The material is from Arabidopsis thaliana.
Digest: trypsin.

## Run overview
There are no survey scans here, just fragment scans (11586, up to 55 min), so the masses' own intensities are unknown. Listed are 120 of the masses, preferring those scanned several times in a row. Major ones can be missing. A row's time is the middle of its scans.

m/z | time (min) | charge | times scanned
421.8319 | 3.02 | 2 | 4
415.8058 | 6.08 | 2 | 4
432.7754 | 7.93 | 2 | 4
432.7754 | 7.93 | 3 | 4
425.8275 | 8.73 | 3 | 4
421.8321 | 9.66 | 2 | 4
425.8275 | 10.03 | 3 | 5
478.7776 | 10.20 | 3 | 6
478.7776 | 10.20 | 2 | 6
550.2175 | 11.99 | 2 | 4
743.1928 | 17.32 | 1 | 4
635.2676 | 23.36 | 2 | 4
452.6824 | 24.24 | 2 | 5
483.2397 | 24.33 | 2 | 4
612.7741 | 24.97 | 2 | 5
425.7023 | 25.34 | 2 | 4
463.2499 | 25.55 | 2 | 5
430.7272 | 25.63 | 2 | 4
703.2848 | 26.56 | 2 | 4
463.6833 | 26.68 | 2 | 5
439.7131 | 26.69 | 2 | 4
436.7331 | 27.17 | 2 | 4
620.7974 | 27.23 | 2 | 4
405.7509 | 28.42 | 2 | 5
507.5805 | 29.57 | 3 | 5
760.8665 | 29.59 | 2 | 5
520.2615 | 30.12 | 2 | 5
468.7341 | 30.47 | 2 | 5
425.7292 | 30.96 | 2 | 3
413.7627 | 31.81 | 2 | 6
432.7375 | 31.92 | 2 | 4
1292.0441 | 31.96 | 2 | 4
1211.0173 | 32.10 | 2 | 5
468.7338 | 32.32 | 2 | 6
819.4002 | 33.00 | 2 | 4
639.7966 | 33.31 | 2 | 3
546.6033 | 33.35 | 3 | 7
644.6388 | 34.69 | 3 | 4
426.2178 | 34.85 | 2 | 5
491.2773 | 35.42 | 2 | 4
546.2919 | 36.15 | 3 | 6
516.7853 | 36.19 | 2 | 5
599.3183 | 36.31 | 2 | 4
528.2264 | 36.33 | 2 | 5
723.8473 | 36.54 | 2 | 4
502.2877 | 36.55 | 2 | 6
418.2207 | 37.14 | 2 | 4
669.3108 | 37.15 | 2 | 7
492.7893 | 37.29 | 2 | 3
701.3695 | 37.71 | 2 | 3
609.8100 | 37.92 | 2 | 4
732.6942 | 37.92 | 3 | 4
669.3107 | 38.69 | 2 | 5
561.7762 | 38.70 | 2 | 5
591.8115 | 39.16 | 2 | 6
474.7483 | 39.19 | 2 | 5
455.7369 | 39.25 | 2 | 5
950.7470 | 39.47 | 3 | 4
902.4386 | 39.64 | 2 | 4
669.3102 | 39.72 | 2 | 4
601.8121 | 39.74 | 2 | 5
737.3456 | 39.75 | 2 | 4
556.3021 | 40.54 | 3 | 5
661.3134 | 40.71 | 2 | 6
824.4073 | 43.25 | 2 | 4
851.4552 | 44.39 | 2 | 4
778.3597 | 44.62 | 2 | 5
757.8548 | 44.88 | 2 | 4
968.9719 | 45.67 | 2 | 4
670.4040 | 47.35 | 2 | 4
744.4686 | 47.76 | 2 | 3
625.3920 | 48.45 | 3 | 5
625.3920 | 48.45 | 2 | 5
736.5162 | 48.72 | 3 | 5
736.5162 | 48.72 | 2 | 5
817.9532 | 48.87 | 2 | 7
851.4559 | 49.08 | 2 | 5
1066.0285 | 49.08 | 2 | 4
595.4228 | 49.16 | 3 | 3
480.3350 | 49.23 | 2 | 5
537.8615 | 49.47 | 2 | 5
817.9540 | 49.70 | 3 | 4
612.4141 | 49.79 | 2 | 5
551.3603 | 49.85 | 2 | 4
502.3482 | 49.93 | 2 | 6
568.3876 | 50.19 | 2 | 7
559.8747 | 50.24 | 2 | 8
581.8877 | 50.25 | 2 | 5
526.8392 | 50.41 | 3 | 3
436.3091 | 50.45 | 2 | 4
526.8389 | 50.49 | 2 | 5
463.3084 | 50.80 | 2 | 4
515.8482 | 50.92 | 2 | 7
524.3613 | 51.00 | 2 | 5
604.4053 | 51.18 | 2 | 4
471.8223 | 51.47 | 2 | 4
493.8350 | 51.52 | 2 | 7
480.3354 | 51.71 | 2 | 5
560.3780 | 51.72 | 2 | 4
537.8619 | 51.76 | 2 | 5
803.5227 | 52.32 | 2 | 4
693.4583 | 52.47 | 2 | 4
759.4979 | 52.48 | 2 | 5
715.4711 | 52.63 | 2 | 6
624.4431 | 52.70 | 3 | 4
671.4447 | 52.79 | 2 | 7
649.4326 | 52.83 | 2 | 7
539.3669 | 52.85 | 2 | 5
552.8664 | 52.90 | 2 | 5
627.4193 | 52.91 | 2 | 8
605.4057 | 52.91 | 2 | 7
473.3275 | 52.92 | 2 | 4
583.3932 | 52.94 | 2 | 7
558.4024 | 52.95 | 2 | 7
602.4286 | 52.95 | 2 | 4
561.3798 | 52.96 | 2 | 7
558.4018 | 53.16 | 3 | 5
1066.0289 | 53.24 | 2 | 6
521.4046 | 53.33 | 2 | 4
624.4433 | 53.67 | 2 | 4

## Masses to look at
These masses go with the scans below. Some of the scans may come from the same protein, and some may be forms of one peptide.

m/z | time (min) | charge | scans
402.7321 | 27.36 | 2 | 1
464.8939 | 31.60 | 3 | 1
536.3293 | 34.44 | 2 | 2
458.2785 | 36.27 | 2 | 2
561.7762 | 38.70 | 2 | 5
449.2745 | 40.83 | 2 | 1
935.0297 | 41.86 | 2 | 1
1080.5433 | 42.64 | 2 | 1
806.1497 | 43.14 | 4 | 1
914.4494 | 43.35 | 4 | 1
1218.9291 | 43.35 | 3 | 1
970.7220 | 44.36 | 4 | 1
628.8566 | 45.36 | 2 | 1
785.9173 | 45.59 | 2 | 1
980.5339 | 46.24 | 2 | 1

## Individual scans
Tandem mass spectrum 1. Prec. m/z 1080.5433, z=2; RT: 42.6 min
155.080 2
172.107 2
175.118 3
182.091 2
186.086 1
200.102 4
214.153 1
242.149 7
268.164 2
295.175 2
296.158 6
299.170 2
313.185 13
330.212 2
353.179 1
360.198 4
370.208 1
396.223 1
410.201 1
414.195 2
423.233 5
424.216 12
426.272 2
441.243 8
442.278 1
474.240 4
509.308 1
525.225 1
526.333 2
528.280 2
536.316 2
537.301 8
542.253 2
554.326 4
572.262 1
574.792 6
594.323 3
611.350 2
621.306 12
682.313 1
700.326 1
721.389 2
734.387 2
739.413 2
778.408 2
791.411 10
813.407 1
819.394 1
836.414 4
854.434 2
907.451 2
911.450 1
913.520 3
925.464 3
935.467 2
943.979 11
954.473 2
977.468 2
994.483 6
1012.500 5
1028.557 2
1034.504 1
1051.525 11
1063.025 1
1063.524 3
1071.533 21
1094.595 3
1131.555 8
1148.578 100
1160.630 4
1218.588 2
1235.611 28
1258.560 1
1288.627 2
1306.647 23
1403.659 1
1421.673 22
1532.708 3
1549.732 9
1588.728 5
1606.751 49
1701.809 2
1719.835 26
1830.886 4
Peaks accounted for: y1 175.118 | y3 360.198 | y4 474.240 | y5 621.306 | y6 734.387 | y7 791.411 | y8 954.473 | y9 1051.525 | y10 1148.578 | y10^2 574.792 | y11 1235.611 | y12 1306.647 | y13 1421.673 | y14 1549.732 | y15 1606.751 | y16 1719.835 | b2 200.102 | b3 313.185 | b4 441.243 | b5 554.326 | b6 611.350 | b8 854.434 | b9 925.464 | b10 1012.500 | y9-17 1034.504 | y10-17 1131.555 | y11-17 1218.588 | y12-18 1288.627 | y13-18 1403.659 | y14-17 1532.708 | y15-18 1588.728 | b2-18 182.091 | b3-18 295.175 | b3-17 296.158 | b4-18 423.233 | b4-17 424.216 | b5-18 536.316 | b5-17 537.301 | b6-17 594.323 | b7-18 721.389 | b8-18 836.414 | b9-18 907.451 | b10-18 994.483 | a2 172.107 | a5 526.333 | precursor-18^2 1071.533 | internal-GQ 186.086 | internal-LQ-28 214.153 | internal-LQ 242.149 | internal-QLG 299.170 | internal-ASPP 353.179 | internal-LGQD 414.195 | internal-ALQL 426.272 | internal-PPYGI 528.280
Leading candidate: QALQLGQDASPPYGIFNGQR
Estimated confidence: very high, 99%
Next best: none
Protein: Sucrose nonfermenting 4-like protein (SNF4, Q944A6)

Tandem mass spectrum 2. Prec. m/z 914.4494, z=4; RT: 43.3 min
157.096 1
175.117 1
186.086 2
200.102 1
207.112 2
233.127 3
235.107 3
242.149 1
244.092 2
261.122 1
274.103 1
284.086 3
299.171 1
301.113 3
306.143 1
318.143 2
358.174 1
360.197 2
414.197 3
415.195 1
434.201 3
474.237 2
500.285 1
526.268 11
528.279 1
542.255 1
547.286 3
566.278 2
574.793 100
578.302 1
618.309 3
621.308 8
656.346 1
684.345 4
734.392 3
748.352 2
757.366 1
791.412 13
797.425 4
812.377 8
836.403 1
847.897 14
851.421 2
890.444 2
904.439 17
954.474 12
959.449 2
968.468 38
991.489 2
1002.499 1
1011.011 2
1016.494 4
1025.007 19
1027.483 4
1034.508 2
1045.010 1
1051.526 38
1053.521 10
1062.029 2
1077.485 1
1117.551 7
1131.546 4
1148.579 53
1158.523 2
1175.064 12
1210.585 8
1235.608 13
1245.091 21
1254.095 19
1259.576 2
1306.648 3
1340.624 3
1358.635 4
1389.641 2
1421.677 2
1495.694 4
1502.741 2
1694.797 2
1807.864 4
Compared with scan 1, the neutral mass is about 1494.70 Da heavier. The peaks in common include scan 1's y7, y8, y9, y10, y10^2, y11, y12 and y13. Moved by the same mass: that scan's b2 to 1694.797 (b15 here), b3 to 1807.864 (b16 here).
Peaks accounted for: y1 175.117 | y3 360.197 | y4 474.237 | y5 621.308 | y6 734.392 | y7 791.412 | y8 954.474 | y9 1051.526 | y9^2 526.268 | y10 1148.579 | y10^2 574.793 | y11 1235.608 | y11^2 618.309 | y12 1306.648 | y13 1421.677 | b2 235.107 | b3 306.143 | b4 434.201 | b5 547.286 | b6 684.345 | b7 797.425 | b9 1027.483 | b10 1158.523 | b11 1259.576 | b12 1358.635 | b13 1495.694 | b13^2 748.352 | b14^2 812.377 | b15 1694.797 | b15^2 847.897 | b16 1807.864 | b16^2 904.439 | b17^2 968.468 | b18^2 1025.007 | b19^2 1053.521 | b20^2 1117.551 | b21^2 1175.064 | b22^2 1210.585 | b23^2 1254.095 | b23^3 836.403 | y9-17 1034.508 | y10-17 1131.546 | y10-17^2 566.278 | y16-18^2 851.421 | b12-18 1340.624 | b18-17^2 1016.494 | b19-17^2 1045.010 | b23-18^2 1245.091 | a2 207.112 | a6 656.346 | internal-GQ 186.086 | internal-AQ 200.102 | internal-PY-28 233.127 | internal-QI 242.149 | internal-QD 244.092 | internal-PY 261.122 | internal-DAS 274.103 | internal-QLG 299.171 | internal-GQD 301.113 | internal-PYG 318.143 | internal-PPY 358.174 | internal-LGQD 414.197 | internal-PPYG 415.195 | internal-PPYGI 528.279
Leading candidate: AYAQIHLDDMTVHQALQLGQDASPPYGIFNGQR
Estimated confidence: very high, 99%
Next best: none
Protein: Sucrose nonfermenting 4-like protein (SNF4, Q944A6)

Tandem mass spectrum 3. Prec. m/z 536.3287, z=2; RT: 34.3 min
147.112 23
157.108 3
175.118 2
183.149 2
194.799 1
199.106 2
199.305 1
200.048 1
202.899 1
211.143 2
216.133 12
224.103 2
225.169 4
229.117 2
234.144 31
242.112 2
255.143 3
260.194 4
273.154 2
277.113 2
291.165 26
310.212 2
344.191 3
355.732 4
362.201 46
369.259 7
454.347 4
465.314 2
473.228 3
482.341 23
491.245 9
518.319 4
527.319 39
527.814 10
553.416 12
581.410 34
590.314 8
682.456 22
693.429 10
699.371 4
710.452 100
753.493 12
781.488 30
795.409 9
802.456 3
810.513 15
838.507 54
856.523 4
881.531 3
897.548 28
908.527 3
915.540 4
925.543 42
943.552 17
Peaks accounted for: y1 147.112 | y2 234.144 | y3 291.165 | y4 362.201 | y5 491.245 | y6 590.314 | y8 802.456 | y9 915.540 | b3 369.259 | b4 482.341 | b5 581.410 | b6 710.452 | b6^2 355.732 | b7 781.488 | b8 838.507 | b9 925.543 | y2-18 216.133 | y3-18 273.154 | y4-18 344.191 | y5-18 473.228 | b4-17 465.314 | b6-17 693.429 | a4 454.347 | a5 553.416 | a6 682.456 | a7 753.493 | a8 810.513 | a9 897.548 | precursor-18^2 527.319 | precursor-17^2 527.814 | internal-VE 229.117
Leading candidate: RLVIVEAGSK
Estimated confidence: very high, 99%
Next best: none
Protein: Sucrose nonfermenting 4-like protein (SNF4, Q944A6)

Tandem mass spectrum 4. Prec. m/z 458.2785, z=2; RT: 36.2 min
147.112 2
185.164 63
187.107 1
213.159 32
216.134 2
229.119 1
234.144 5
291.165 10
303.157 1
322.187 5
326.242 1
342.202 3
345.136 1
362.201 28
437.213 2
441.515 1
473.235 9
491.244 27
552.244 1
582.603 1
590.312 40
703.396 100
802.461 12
Compared with scan 3, this peptide measures about 156.10 Da lighter. Shared peaks include that scan's y1, y2, y3, y4, y5, y6 and y8. Shifted by that mass: that scan's b3 to 213.159 (b2 here), b4 to 326.242 (b3 here).
Peaks accounted for: y1 147.112 | y2 234.144 | y3 291.165 | y4 362.201 | y5 491.244 | y6 590.312 | y7 703.396 | y8 802.461 | b2 213.159 | b3 326.242 | y2-18 216.134 | y5-18 473.235 | a2 185.164 | internal-VE 229.119 | internal-IVE 342.202 | internal-EAGS 345.136
Leading candidate: LVIVEAGSK
Estimated confidence: very high, 99%
Next best: none
Protein: Sucrose nonfermenting 4-like protein (SNF4, Q944A6)

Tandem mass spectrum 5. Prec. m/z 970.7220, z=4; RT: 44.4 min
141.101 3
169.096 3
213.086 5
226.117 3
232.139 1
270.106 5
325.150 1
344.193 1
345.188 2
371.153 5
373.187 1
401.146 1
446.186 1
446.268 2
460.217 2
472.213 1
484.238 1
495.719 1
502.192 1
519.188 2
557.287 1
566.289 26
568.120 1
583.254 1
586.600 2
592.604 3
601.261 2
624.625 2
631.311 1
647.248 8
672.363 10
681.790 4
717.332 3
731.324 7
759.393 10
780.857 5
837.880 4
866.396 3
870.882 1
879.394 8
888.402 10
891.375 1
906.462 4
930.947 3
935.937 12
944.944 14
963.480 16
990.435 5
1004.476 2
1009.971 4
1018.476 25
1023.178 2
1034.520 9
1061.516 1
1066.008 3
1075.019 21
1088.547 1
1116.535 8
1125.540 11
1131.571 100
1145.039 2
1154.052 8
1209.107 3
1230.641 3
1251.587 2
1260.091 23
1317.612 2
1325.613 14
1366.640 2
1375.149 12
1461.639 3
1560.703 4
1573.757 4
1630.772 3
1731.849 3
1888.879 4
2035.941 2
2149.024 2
Peaks accounted for: y2 232.139 | y4 446.268 | y6 672.363 | y7 759.393 | y8 906.462 | y9 963.480 | y10 1034.520 | y11 1131.571 | y11^2 566.289 | y12 1230.641 | y15 1573.757 | y16 1630.772 | b4 519.188 | b5 647.248 | b7 891.375 | b7^2 446.186 | b8 990.435 | b8^2 495.719 | b13^2 681.790 | b14 1461.639 | b14^2 731.324 | b15 1560.703 | b15^2 780.857 | b16^2 837.880 | b17^2 888.402 | b17^3 592.604 | b18 1888.879 | b18^2 944.944 | b19 2035.941 | b19^2 1018.476 | b20 2149.024 | b20^2 1075.019 | b21^2 1125.540 | b22^2 1154.052 | b24^2 1260.091 | b25^2 1325.613 | b26^2 1375.149 | y11-18^2 557.287 | b17-18^2 879.394 | b18-18^2 935.937 | b19-17^2 1009.971 | b20-18^2 1066.008 | b21-18^2 1116.535 | b22-18^2 1145.039 | b24-17^2 1251.587 | b26-17^2 1366.640 | internal-PA-28 141.101 | internal-PA 169.096 | internal-PD 213.086 | internal-QP 226.117 | internal-GPD 270.106 | internal-PFV 344.193 | internal-TGPD 371.153 | internal-QPF 373.187 | internal-GPDM 401.146 | internal-PAGFS 460.217
Leading candidate: HDEHQPFVSGNGGVVNTIFITGPDMVPAGFSPETLGR
Estimated confidence: very high, 99%
Next best: none
Protein: Sucrose nonfermenting 4-like protein (SNF4, Q944A6)

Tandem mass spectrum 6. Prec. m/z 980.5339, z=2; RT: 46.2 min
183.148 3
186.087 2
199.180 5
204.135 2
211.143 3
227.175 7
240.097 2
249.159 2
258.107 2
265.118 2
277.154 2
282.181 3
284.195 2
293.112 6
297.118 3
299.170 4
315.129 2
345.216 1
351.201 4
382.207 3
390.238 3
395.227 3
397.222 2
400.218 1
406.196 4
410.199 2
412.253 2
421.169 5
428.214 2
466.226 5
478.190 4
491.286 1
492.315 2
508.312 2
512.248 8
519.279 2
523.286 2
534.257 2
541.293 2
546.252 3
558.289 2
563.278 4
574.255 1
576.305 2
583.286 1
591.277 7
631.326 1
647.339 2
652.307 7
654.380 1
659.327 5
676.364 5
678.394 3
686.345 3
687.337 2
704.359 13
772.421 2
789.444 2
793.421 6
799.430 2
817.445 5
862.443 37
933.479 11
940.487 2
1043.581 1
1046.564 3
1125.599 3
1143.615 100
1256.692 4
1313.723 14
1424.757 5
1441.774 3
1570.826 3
Peaks accounted for: y2 204.135 | y3 351.201 | y4 466.226 | y5 652.307 | y7 862.443 | y8 933.479 | y9 1046.564 | y10 1143.615 | y11 1256.692 | y12 1313.723 | y13 1441.774 | y14 1570.826 | b2 227.175 | b3 390.238 | b4 519.279 | b5 647.339 | b6 704.359 | b7 817.445 | y10-18 1125.599 | y13-17 1424.757 | b6-18 686.345 | b6-17 687.337 | b7-18 799.430 | a2 199.180 | a4 491.286 | a6 676.364 | a7 789.444 | internal-IP-28 183.148 | internal-QG 186.087 | internal-IP 211.143 | internal-EQ-18 240.097 | internal-LY-28 249.159 | internal-EQ 258.107 | internal-YE-28 265.118 | internal-LY 277.154 | internal-PLA 282.181 | internal-YE 293.112 | internal-EQG-18 297.118 | internal-QGI 299.170 | internal-EQG 315.129 | internal-PLW 397.222 | internal-LYE 406.196 | internal-YEQ 421.169 | internal-EQGI 428.214 | internal-YEQG 478.190 | internal-PLAPL 492.315 | internal-PLWD 512.248 | internal-LYEQ 534.257 | internal-PLAPLW 678.394
Leading candidate: ILYEQGIPLAPLWDFGK
Estimated confidence: very high, 99%
Next best: none
Protein: Sucrose nonfermenting 4-like protein (SNF4, Q944A6)

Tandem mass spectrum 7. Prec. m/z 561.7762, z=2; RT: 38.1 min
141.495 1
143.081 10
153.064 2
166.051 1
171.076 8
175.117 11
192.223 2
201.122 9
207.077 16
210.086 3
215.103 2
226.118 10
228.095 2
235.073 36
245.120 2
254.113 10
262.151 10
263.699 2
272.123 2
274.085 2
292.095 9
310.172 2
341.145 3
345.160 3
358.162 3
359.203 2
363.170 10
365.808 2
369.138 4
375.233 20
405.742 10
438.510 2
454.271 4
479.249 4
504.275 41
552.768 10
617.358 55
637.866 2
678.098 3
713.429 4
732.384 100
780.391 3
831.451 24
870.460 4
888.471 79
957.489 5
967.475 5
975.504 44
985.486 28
Peaks accounted for: y1 175.117 | y2 262.151 | y3 375.233 | y4 504.275 | y5 617.358 | y6 732.384 | y7 831.451 | y8 888.471 | y9 975.504 | b2 235.073 | b3 292.095 | y2-17 245.120 | y8-18 870.460 | y9-18 957.489 | y9-18^2 479.249 | b2-64 171.076 | b3-64 228.095 | b3-18 274.085 | a2 207.077 | precursor-18^2 552.768 | internal-LS 201.122 | internal-VD 215.103 | internal-GVD 272.123
Leading candidate: M(+15.99)SGVDLELSR
Estimated confidence: very high, 99%
Next best: none
Protein: Sucrose nonfermenting 4-like protein (SNF4, Q944A6)

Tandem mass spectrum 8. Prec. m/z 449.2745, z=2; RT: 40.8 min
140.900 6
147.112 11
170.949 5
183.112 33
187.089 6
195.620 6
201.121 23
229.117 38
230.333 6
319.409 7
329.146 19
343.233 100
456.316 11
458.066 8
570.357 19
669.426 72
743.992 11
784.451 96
Peaks accounted for: y1 147.112 | y3 343.233 | y4 456.316 | y5 570.357 | y6 669.426 | y7 784.451 | b2 229.117 | a2 201.121 | internal-DVN 329.146
Leading candidate: LDVNLPVK
Estimated confidence: very high, 99%
Next best: none
Protein: Sucrose nonfermenting 4-like protein (SNF4, Q944A6)

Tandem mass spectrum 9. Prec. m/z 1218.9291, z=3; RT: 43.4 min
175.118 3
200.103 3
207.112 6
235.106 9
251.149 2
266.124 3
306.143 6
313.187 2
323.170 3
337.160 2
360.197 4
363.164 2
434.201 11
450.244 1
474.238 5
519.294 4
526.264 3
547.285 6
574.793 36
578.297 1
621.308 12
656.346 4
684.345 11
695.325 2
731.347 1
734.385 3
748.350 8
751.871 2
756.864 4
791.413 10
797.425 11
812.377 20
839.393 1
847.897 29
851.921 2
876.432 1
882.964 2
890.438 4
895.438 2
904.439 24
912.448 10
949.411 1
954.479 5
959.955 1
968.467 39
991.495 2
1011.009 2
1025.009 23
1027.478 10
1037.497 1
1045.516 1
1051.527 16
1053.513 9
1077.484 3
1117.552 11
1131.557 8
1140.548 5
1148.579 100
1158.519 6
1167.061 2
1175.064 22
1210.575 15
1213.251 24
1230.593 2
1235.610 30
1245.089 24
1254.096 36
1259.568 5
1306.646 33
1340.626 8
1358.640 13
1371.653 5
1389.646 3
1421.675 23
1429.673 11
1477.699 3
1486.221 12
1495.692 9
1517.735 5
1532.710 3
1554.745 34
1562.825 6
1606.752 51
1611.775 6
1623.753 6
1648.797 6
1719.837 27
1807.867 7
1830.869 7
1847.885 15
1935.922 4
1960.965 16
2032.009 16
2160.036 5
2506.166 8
Same neutral mass as scan 2, in a different charge state and at about the same time. Recurring here: that scan's y8, y9, y9^2, y10, y10^2, y11, y12 and y13.
Peaks accounted for: y1 175.118 | y3 360.197 | y4 474.238 | y5 621.308 | y6 734.385 | y7 791.413 | y8 954.479 | y9 1051.527 | y9^2 526.264 | y10 1148.579 | y10^2 574.793 | y11 1235.610 | y12 1306.646 | y13 1421.675 | y15 1606.752 | y16 1719.837 | y17 1847.885 | y18 1960.965 | y19 2032.009 | y26^2 1429.673 | y27^2 1486.221 | y28^2 1554.745 | b2 235.106 | b3 306.143 | b4 434.201 | b5 547.285 | b6 684.345 | b7 797.425 | b8 912.448 | b9 1027.478 | b10 1158.519 | b11 1259.568 | b12 1358.640 | b13 1495.692 | b13^2 748.350 | b14 1623.753 | b14^2 812.377 | b15^2 847.897 | b16 1807.867 | b16^2 904.439 | b17 1935.922 | b17^2 968.467 | b18^2 1025.009 | b19^2 1053.513 | b20^2 1117.552 | b21^2 1175.064 | b22^2 1210.575 | b23^2 1254.096 | b28^2 1517.735 | y10-17 1131.557 | y14-17 1532.710 | y17-17 1830.869 | y21-17^2 1140.548 | b12-18 1340.626 | b17-17^2 959.955 | b23-18^2 1245.089 | a2 207.112 | a6 656.346 | precursor-17^3 1213.251 | internal-AQ 200.103 | internal-IH 251.149 | internal-HQ 266.124 | internal-AQI 313.187 | internal-HQA 337.160 | internal-YAQ 363.164 | internal-AQIH 450.244 | internal-PYGIF 578.297
Leading candidate: AYAQIHLDDMTVHQALQLGQDASPPYGIFNGQR
Estimated confidence: very high, 99%
Next best: none
Protein: Sucrose nonfermenting 4-like protein (SNF4, Q944A6)

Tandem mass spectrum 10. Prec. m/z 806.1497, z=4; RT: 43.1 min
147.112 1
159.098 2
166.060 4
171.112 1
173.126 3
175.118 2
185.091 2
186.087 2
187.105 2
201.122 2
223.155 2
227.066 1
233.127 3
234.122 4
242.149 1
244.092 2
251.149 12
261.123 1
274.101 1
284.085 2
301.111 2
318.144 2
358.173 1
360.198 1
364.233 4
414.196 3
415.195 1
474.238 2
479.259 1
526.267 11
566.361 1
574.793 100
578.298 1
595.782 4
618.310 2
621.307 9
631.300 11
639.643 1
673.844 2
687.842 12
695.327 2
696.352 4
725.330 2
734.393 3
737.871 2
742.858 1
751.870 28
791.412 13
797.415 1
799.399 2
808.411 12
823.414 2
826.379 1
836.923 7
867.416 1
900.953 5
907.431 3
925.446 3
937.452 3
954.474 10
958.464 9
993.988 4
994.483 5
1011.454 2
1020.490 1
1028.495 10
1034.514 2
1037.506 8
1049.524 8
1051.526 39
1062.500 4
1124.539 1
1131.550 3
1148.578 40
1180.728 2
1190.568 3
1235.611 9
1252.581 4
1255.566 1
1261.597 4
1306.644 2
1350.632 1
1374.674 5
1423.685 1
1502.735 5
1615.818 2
Against scan 9, the neutral mass is about 433.20 Da lighter. Recurring here: scan 9's y7, y8, y9, y9^2, y10, y10^2, y11 and y12. Shifted by that mass: that scan's b6 to 251.149 (b2 here), b7 to 364.233 (b3 here), b8 to 479.259 (b4 here), b10 to 725.330 (b6 here), b11 to 826.379 (b7 here).
Peaks accounted for: y1 175.118 | y3 360.198 | y4 474.238 | y5 621.307 | y6 734.393 | y7 791.412 | y8 954.474 | y9 1051.526 | y9^2 526.267 | y10 1148.578 | y10^2 574.793 | y11 1235.611 | y11^2 618.310 | y12 1306.644 | y22^3 799.399 | b2 251.149 | b3 364.233 | b4 479.259 | b6 725.330 | b7 826.379 | b8 925.446 | b9 1062.500 | b10 1190.568 | b10^2 595.782 | b11 1261.597 | b11^2 631.300 | b12 1374.674 | b12^2 687.842 | b13 1502.735 | b13^2 751.870 | b14 1615.818 | b14^2 808.411 | b15^2 836.923 | b16^2 900.953 | b17^2 958.464 | b18^2 993.988 | b19^2 1037.506 | y8-17 937.452 | y10-17 1131.550 | b8-18 907.431 | b19-18^2 1028.495 | a2 223.155 | internal-LG 171.112 | internal-TV-28 173.126 | internal-SP 185.091 | internal-GQ 186.087 | internal-TV 201.122 | internal-PY-28 233.127 | internal-LQ 242.149 | internal-QD 244.092 | internal-PY 261.123 | internal-DAS 274.101 | internal-GQD 301.111 | internal-PYG 318.144 | internal-PPY 358.173 | internal-LGQD 414.196 | internal-PPYG 415.195 | internal-PYGIF 578.298 | b18^2 isotope 994.483
Leading candidate: IHLDDMTVHQALQLGQDASPPYGIFNGQR
Estimated confidence: very high, 99%
Next best: none
Protein: Sucrose nonfermenting 4-like protein (SNF4, Q944A6)

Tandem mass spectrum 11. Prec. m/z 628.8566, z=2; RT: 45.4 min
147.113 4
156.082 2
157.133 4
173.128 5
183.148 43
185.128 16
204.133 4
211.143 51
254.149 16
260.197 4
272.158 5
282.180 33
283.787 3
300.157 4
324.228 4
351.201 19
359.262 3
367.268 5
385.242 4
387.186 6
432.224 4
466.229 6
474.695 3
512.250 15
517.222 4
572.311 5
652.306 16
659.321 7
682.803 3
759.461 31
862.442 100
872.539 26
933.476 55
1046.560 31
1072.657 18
Against scan 6, the neutral mass is about 703.35 Da lighter. Recurring here: scan 6's y2, y3, y4, y5, y7, y8 and y9.
Peaks accounted for: y1 147.113 | y2 204.133 | y3 351.201 | y4 466.229 | y5 652.306 | y7 862.442 | y8 933.476 | y9 1046.560 | y10^2 572.311 | b2 211.143 | b3 324.228 | a2 183.148 | internal-LA-28 157.133 | internal-LA 185.128 | internal-PLA 282.180 | internal-PLWD 512.250 | internal-PLWDF 659.321
Leading candidate: IPLAPLWDFGK
Estimated confidence: very high, 99%
Next best: none
Protein: Sucrose nonfermenting 4-like protein (SNF4, Q944A6)

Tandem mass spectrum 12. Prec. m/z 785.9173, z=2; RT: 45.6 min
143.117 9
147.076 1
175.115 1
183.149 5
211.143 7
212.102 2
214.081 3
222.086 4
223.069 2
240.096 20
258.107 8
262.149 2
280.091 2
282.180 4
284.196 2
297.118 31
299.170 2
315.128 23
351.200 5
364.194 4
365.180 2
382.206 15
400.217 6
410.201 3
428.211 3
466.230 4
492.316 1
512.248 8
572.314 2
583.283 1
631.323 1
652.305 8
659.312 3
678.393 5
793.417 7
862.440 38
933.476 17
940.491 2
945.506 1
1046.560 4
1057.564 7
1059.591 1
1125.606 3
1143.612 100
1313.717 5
Relative to scan 11, this peptide measures about 314.12 Da heavier. Recurring here: scan 11's y3, y4, y5, y7, y8, y9 and y10^2.
Peaks accounted for: y3 351.200 | y4 466.230 | y5 652.305 | y7 862.440 | y8 933.476 | y9 1046.560 | y10 1143.612 | y10^2 572.314 | y12 1313.717 | b2 258.107 | b3 315.128 | b4 428.211 | y10-18 1125.606 | b2-18 240.096 | b3-18 297.118 | b4-18 410.201 | a4 400.217 | internal-IP-28 183.149 | internal-IP 211.143 | internal-PLA 282.180 | internal-QGI 299.170 | internal-PLAPL 492.316 | internal-PLWD 512.248 | internal-PLWDF 659.312 | internal-PLAPLW 678.393
Leading candidate: EQGIPLAPLWDFGK
Estimated confidence: very high, 99%
Next best: none
Protein: Sucrose nonfermenting 4-like protein (SNF4, Q944A6)

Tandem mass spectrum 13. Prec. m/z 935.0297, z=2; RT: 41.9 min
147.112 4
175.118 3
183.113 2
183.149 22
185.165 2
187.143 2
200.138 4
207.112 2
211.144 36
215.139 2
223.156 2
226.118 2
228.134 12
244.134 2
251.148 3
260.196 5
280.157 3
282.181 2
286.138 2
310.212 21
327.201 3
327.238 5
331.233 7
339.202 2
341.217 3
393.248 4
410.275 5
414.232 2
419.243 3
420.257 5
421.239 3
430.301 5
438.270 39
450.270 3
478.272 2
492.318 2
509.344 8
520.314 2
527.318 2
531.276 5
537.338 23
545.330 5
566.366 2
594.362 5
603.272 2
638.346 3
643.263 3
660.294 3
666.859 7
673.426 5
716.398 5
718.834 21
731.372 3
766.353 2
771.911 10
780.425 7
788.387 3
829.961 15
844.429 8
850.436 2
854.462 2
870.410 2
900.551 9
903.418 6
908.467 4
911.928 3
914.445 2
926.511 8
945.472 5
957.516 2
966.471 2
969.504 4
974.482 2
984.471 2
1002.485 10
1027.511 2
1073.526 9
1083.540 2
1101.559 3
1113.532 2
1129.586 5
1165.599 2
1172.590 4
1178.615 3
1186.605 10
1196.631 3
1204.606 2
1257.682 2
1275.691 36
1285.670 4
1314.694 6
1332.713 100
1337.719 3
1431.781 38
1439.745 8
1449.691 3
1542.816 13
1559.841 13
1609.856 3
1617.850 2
Peaks accounted for: y1 147.112 | y2 260.196 | y3 331.233 | y4 430.301 | y5 545.330 | y6 673.426 | y8 900.551 | y11 1275.691 | y11^2 638.346 | y12 1332.713 | y12^2 666.859 | y13 1431.781 | y13^2 716.398 | y14 1559.841 | y14^2 780.425 | y15^2 829.961 | b2 211.144 | b3 310.212 | b4 438.270 | b5 537.338 | b6 594.362 | b9 969.504 | b10 1083.540 | b11 1196.631 | b13 1439.745 | b15 1609.856 | y5-18 527.318 | y11-18 1257.682 | y12-18 1314.694 | y14-17 1542.816 | y14-17^2 771.911 | b4-18 420.257 | b4-17 421.239 | b5-17 520.314 | b11-18 1178.615 | a2 183.149 | a4 410.275 | a5 509.344 | a6 566.366 | precursor-17^2 926.511 | internal-VQ-28 200.138 | internal-VQ 228.134 | internal-DVA 286.138 | internal-VQV 327.201 | internal-LVQ 341.217 | internal-KDVA 414.232 | internal-PYDNL 603.272 | internal-PYDNLK 731.372
Leading candidate: PLVQVGPYDNLKDVALK
Estimated confidence: very high, 99%
Next best: none
Protein: Sucrose nonfermenting 4-like protein (SNF4, Q944A6)

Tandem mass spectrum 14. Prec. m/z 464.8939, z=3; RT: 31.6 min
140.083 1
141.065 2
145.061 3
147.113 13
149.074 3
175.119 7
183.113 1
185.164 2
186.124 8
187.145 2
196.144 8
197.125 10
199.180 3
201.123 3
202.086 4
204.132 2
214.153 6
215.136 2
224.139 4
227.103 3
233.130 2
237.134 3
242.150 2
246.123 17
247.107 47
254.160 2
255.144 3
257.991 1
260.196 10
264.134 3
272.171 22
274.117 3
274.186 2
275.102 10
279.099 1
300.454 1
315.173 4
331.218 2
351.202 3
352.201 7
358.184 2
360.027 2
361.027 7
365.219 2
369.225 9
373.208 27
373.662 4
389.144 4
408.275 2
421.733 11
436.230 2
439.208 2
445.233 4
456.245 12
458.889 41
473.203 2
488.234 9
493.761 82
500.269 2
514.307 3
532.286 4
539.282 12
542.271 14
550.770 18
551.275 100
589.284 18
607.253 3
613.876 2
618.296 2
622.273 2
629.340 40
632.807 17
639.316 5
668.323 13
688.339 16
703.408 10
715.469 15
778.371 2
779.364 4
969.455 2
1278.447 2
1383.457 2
Peaks accounted for: y2 272.171 | y3 369.225 | y4 532.286 | y5 629.340 | y5^2 315.173 | y7^2 421.733 | y9^2 493.761 | y10^2 551.275 | y11^2 632.807 | y2-18 254.160 | y2-17 255.144 | y3-17 352.201 | y8-18^2 456.245 | y10-18^2 542.271 | b2-18 274.117 | b2-17 275.102 | b3-18 389.144 | b7-18^2 373.662 | a2 264.134 | precursor-18^3 458.889 | internal-GS 145.061 | internal-YD 279.099 | internal-GSGR 358.184
Leading candidate: QYDGSGRPYPRP
Estimated confidence: very high, 99%
Next best: none
Protein: Sucrose nonfermenting 4-like protein (SNF4, Q944A6)

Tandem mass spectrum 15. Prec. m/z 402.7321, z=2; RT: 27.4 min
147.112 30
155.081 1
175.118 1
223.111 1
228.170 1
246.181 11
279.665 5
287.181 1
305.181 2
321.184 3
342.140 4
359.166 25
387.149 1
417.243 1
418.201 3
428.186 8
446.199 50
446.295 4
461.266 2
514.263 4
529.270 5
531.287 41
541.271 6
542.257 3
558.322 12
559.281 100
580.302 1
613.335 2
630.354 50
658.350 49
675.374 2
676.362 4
Peaks accounted for: y1 147.112 | y2 246.181 | y4 446.295 | b3 359.166 | b4 446.199 | b5 559.281 | b6 658.350 | y2-18 228.170 | b3-17 342.140 | b4-18 428.186 | b5-18 541.271 | b5-17 542.257 | a4 418.201 | a5 531.287 | a6 630.354
Leading candidate: RSDSLVK
Estimated confidence: high, 95%
Next best: none
Protein: Sucrose nonfermenting 4-like protein (SNF4, Q944A6)

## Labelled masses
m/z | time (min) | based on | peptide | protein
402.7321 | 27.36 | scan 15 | RSDSLVK | SNF4
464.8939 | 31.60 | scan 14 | QYDGSGRPYPRP | SNF4
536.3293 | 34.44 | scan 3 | RLVIVEAGSK | SNF4
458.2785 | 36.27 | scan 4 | LVIVEAGSK | SNF4
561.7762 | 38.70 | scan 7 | M(+15.99)SGVDLELSR | SNF4
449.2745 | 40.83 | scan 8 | LDVNLPVK | SNF4
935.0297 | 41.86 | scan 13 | PLVQVGPYDNLKDVALK | SNF4
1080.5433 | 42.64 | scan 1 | QALQLGQDASPPYGIFNGQR | SNF4
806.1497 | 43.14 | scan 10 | IHLDDMTVHQALQLGQDASPPYGIFNGQR | SNF4
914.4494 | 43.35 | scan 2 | AYAQIHLDDMTVHQALQLGQDASPPYGIFNGQR | SNF4
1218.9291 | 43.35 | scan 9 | AYAQIHLDDMTVHQALQLGQDASPPYGIFNGQR | SNF4
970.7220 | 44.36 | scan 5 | HDEHQPFVSGNGGVVNTIFITGPDMVPAGFSPETLGR | SNF4
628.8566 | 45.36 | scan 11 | IPLAPLWDFGK | SNF4
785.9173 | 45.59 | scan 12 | EQGIPLAPLWDFGK | SNF4
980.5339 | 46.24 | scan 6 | ILYEQGIPLAPLWDFGK | SNF4

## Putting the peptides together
- Scans 1, 2, 3, 4, 5, 6, 7, 8, 9, 10, 11, 12, 13, 14 and 15: 14 peptides of Sucrose nonfermenting 4-like protein (SNF4, Q944A6). These scans cover residues 82-118, 141-150, 175-182, 187-203, 252-279, 404-436, 442-448 and 460-469 of its 487 residues.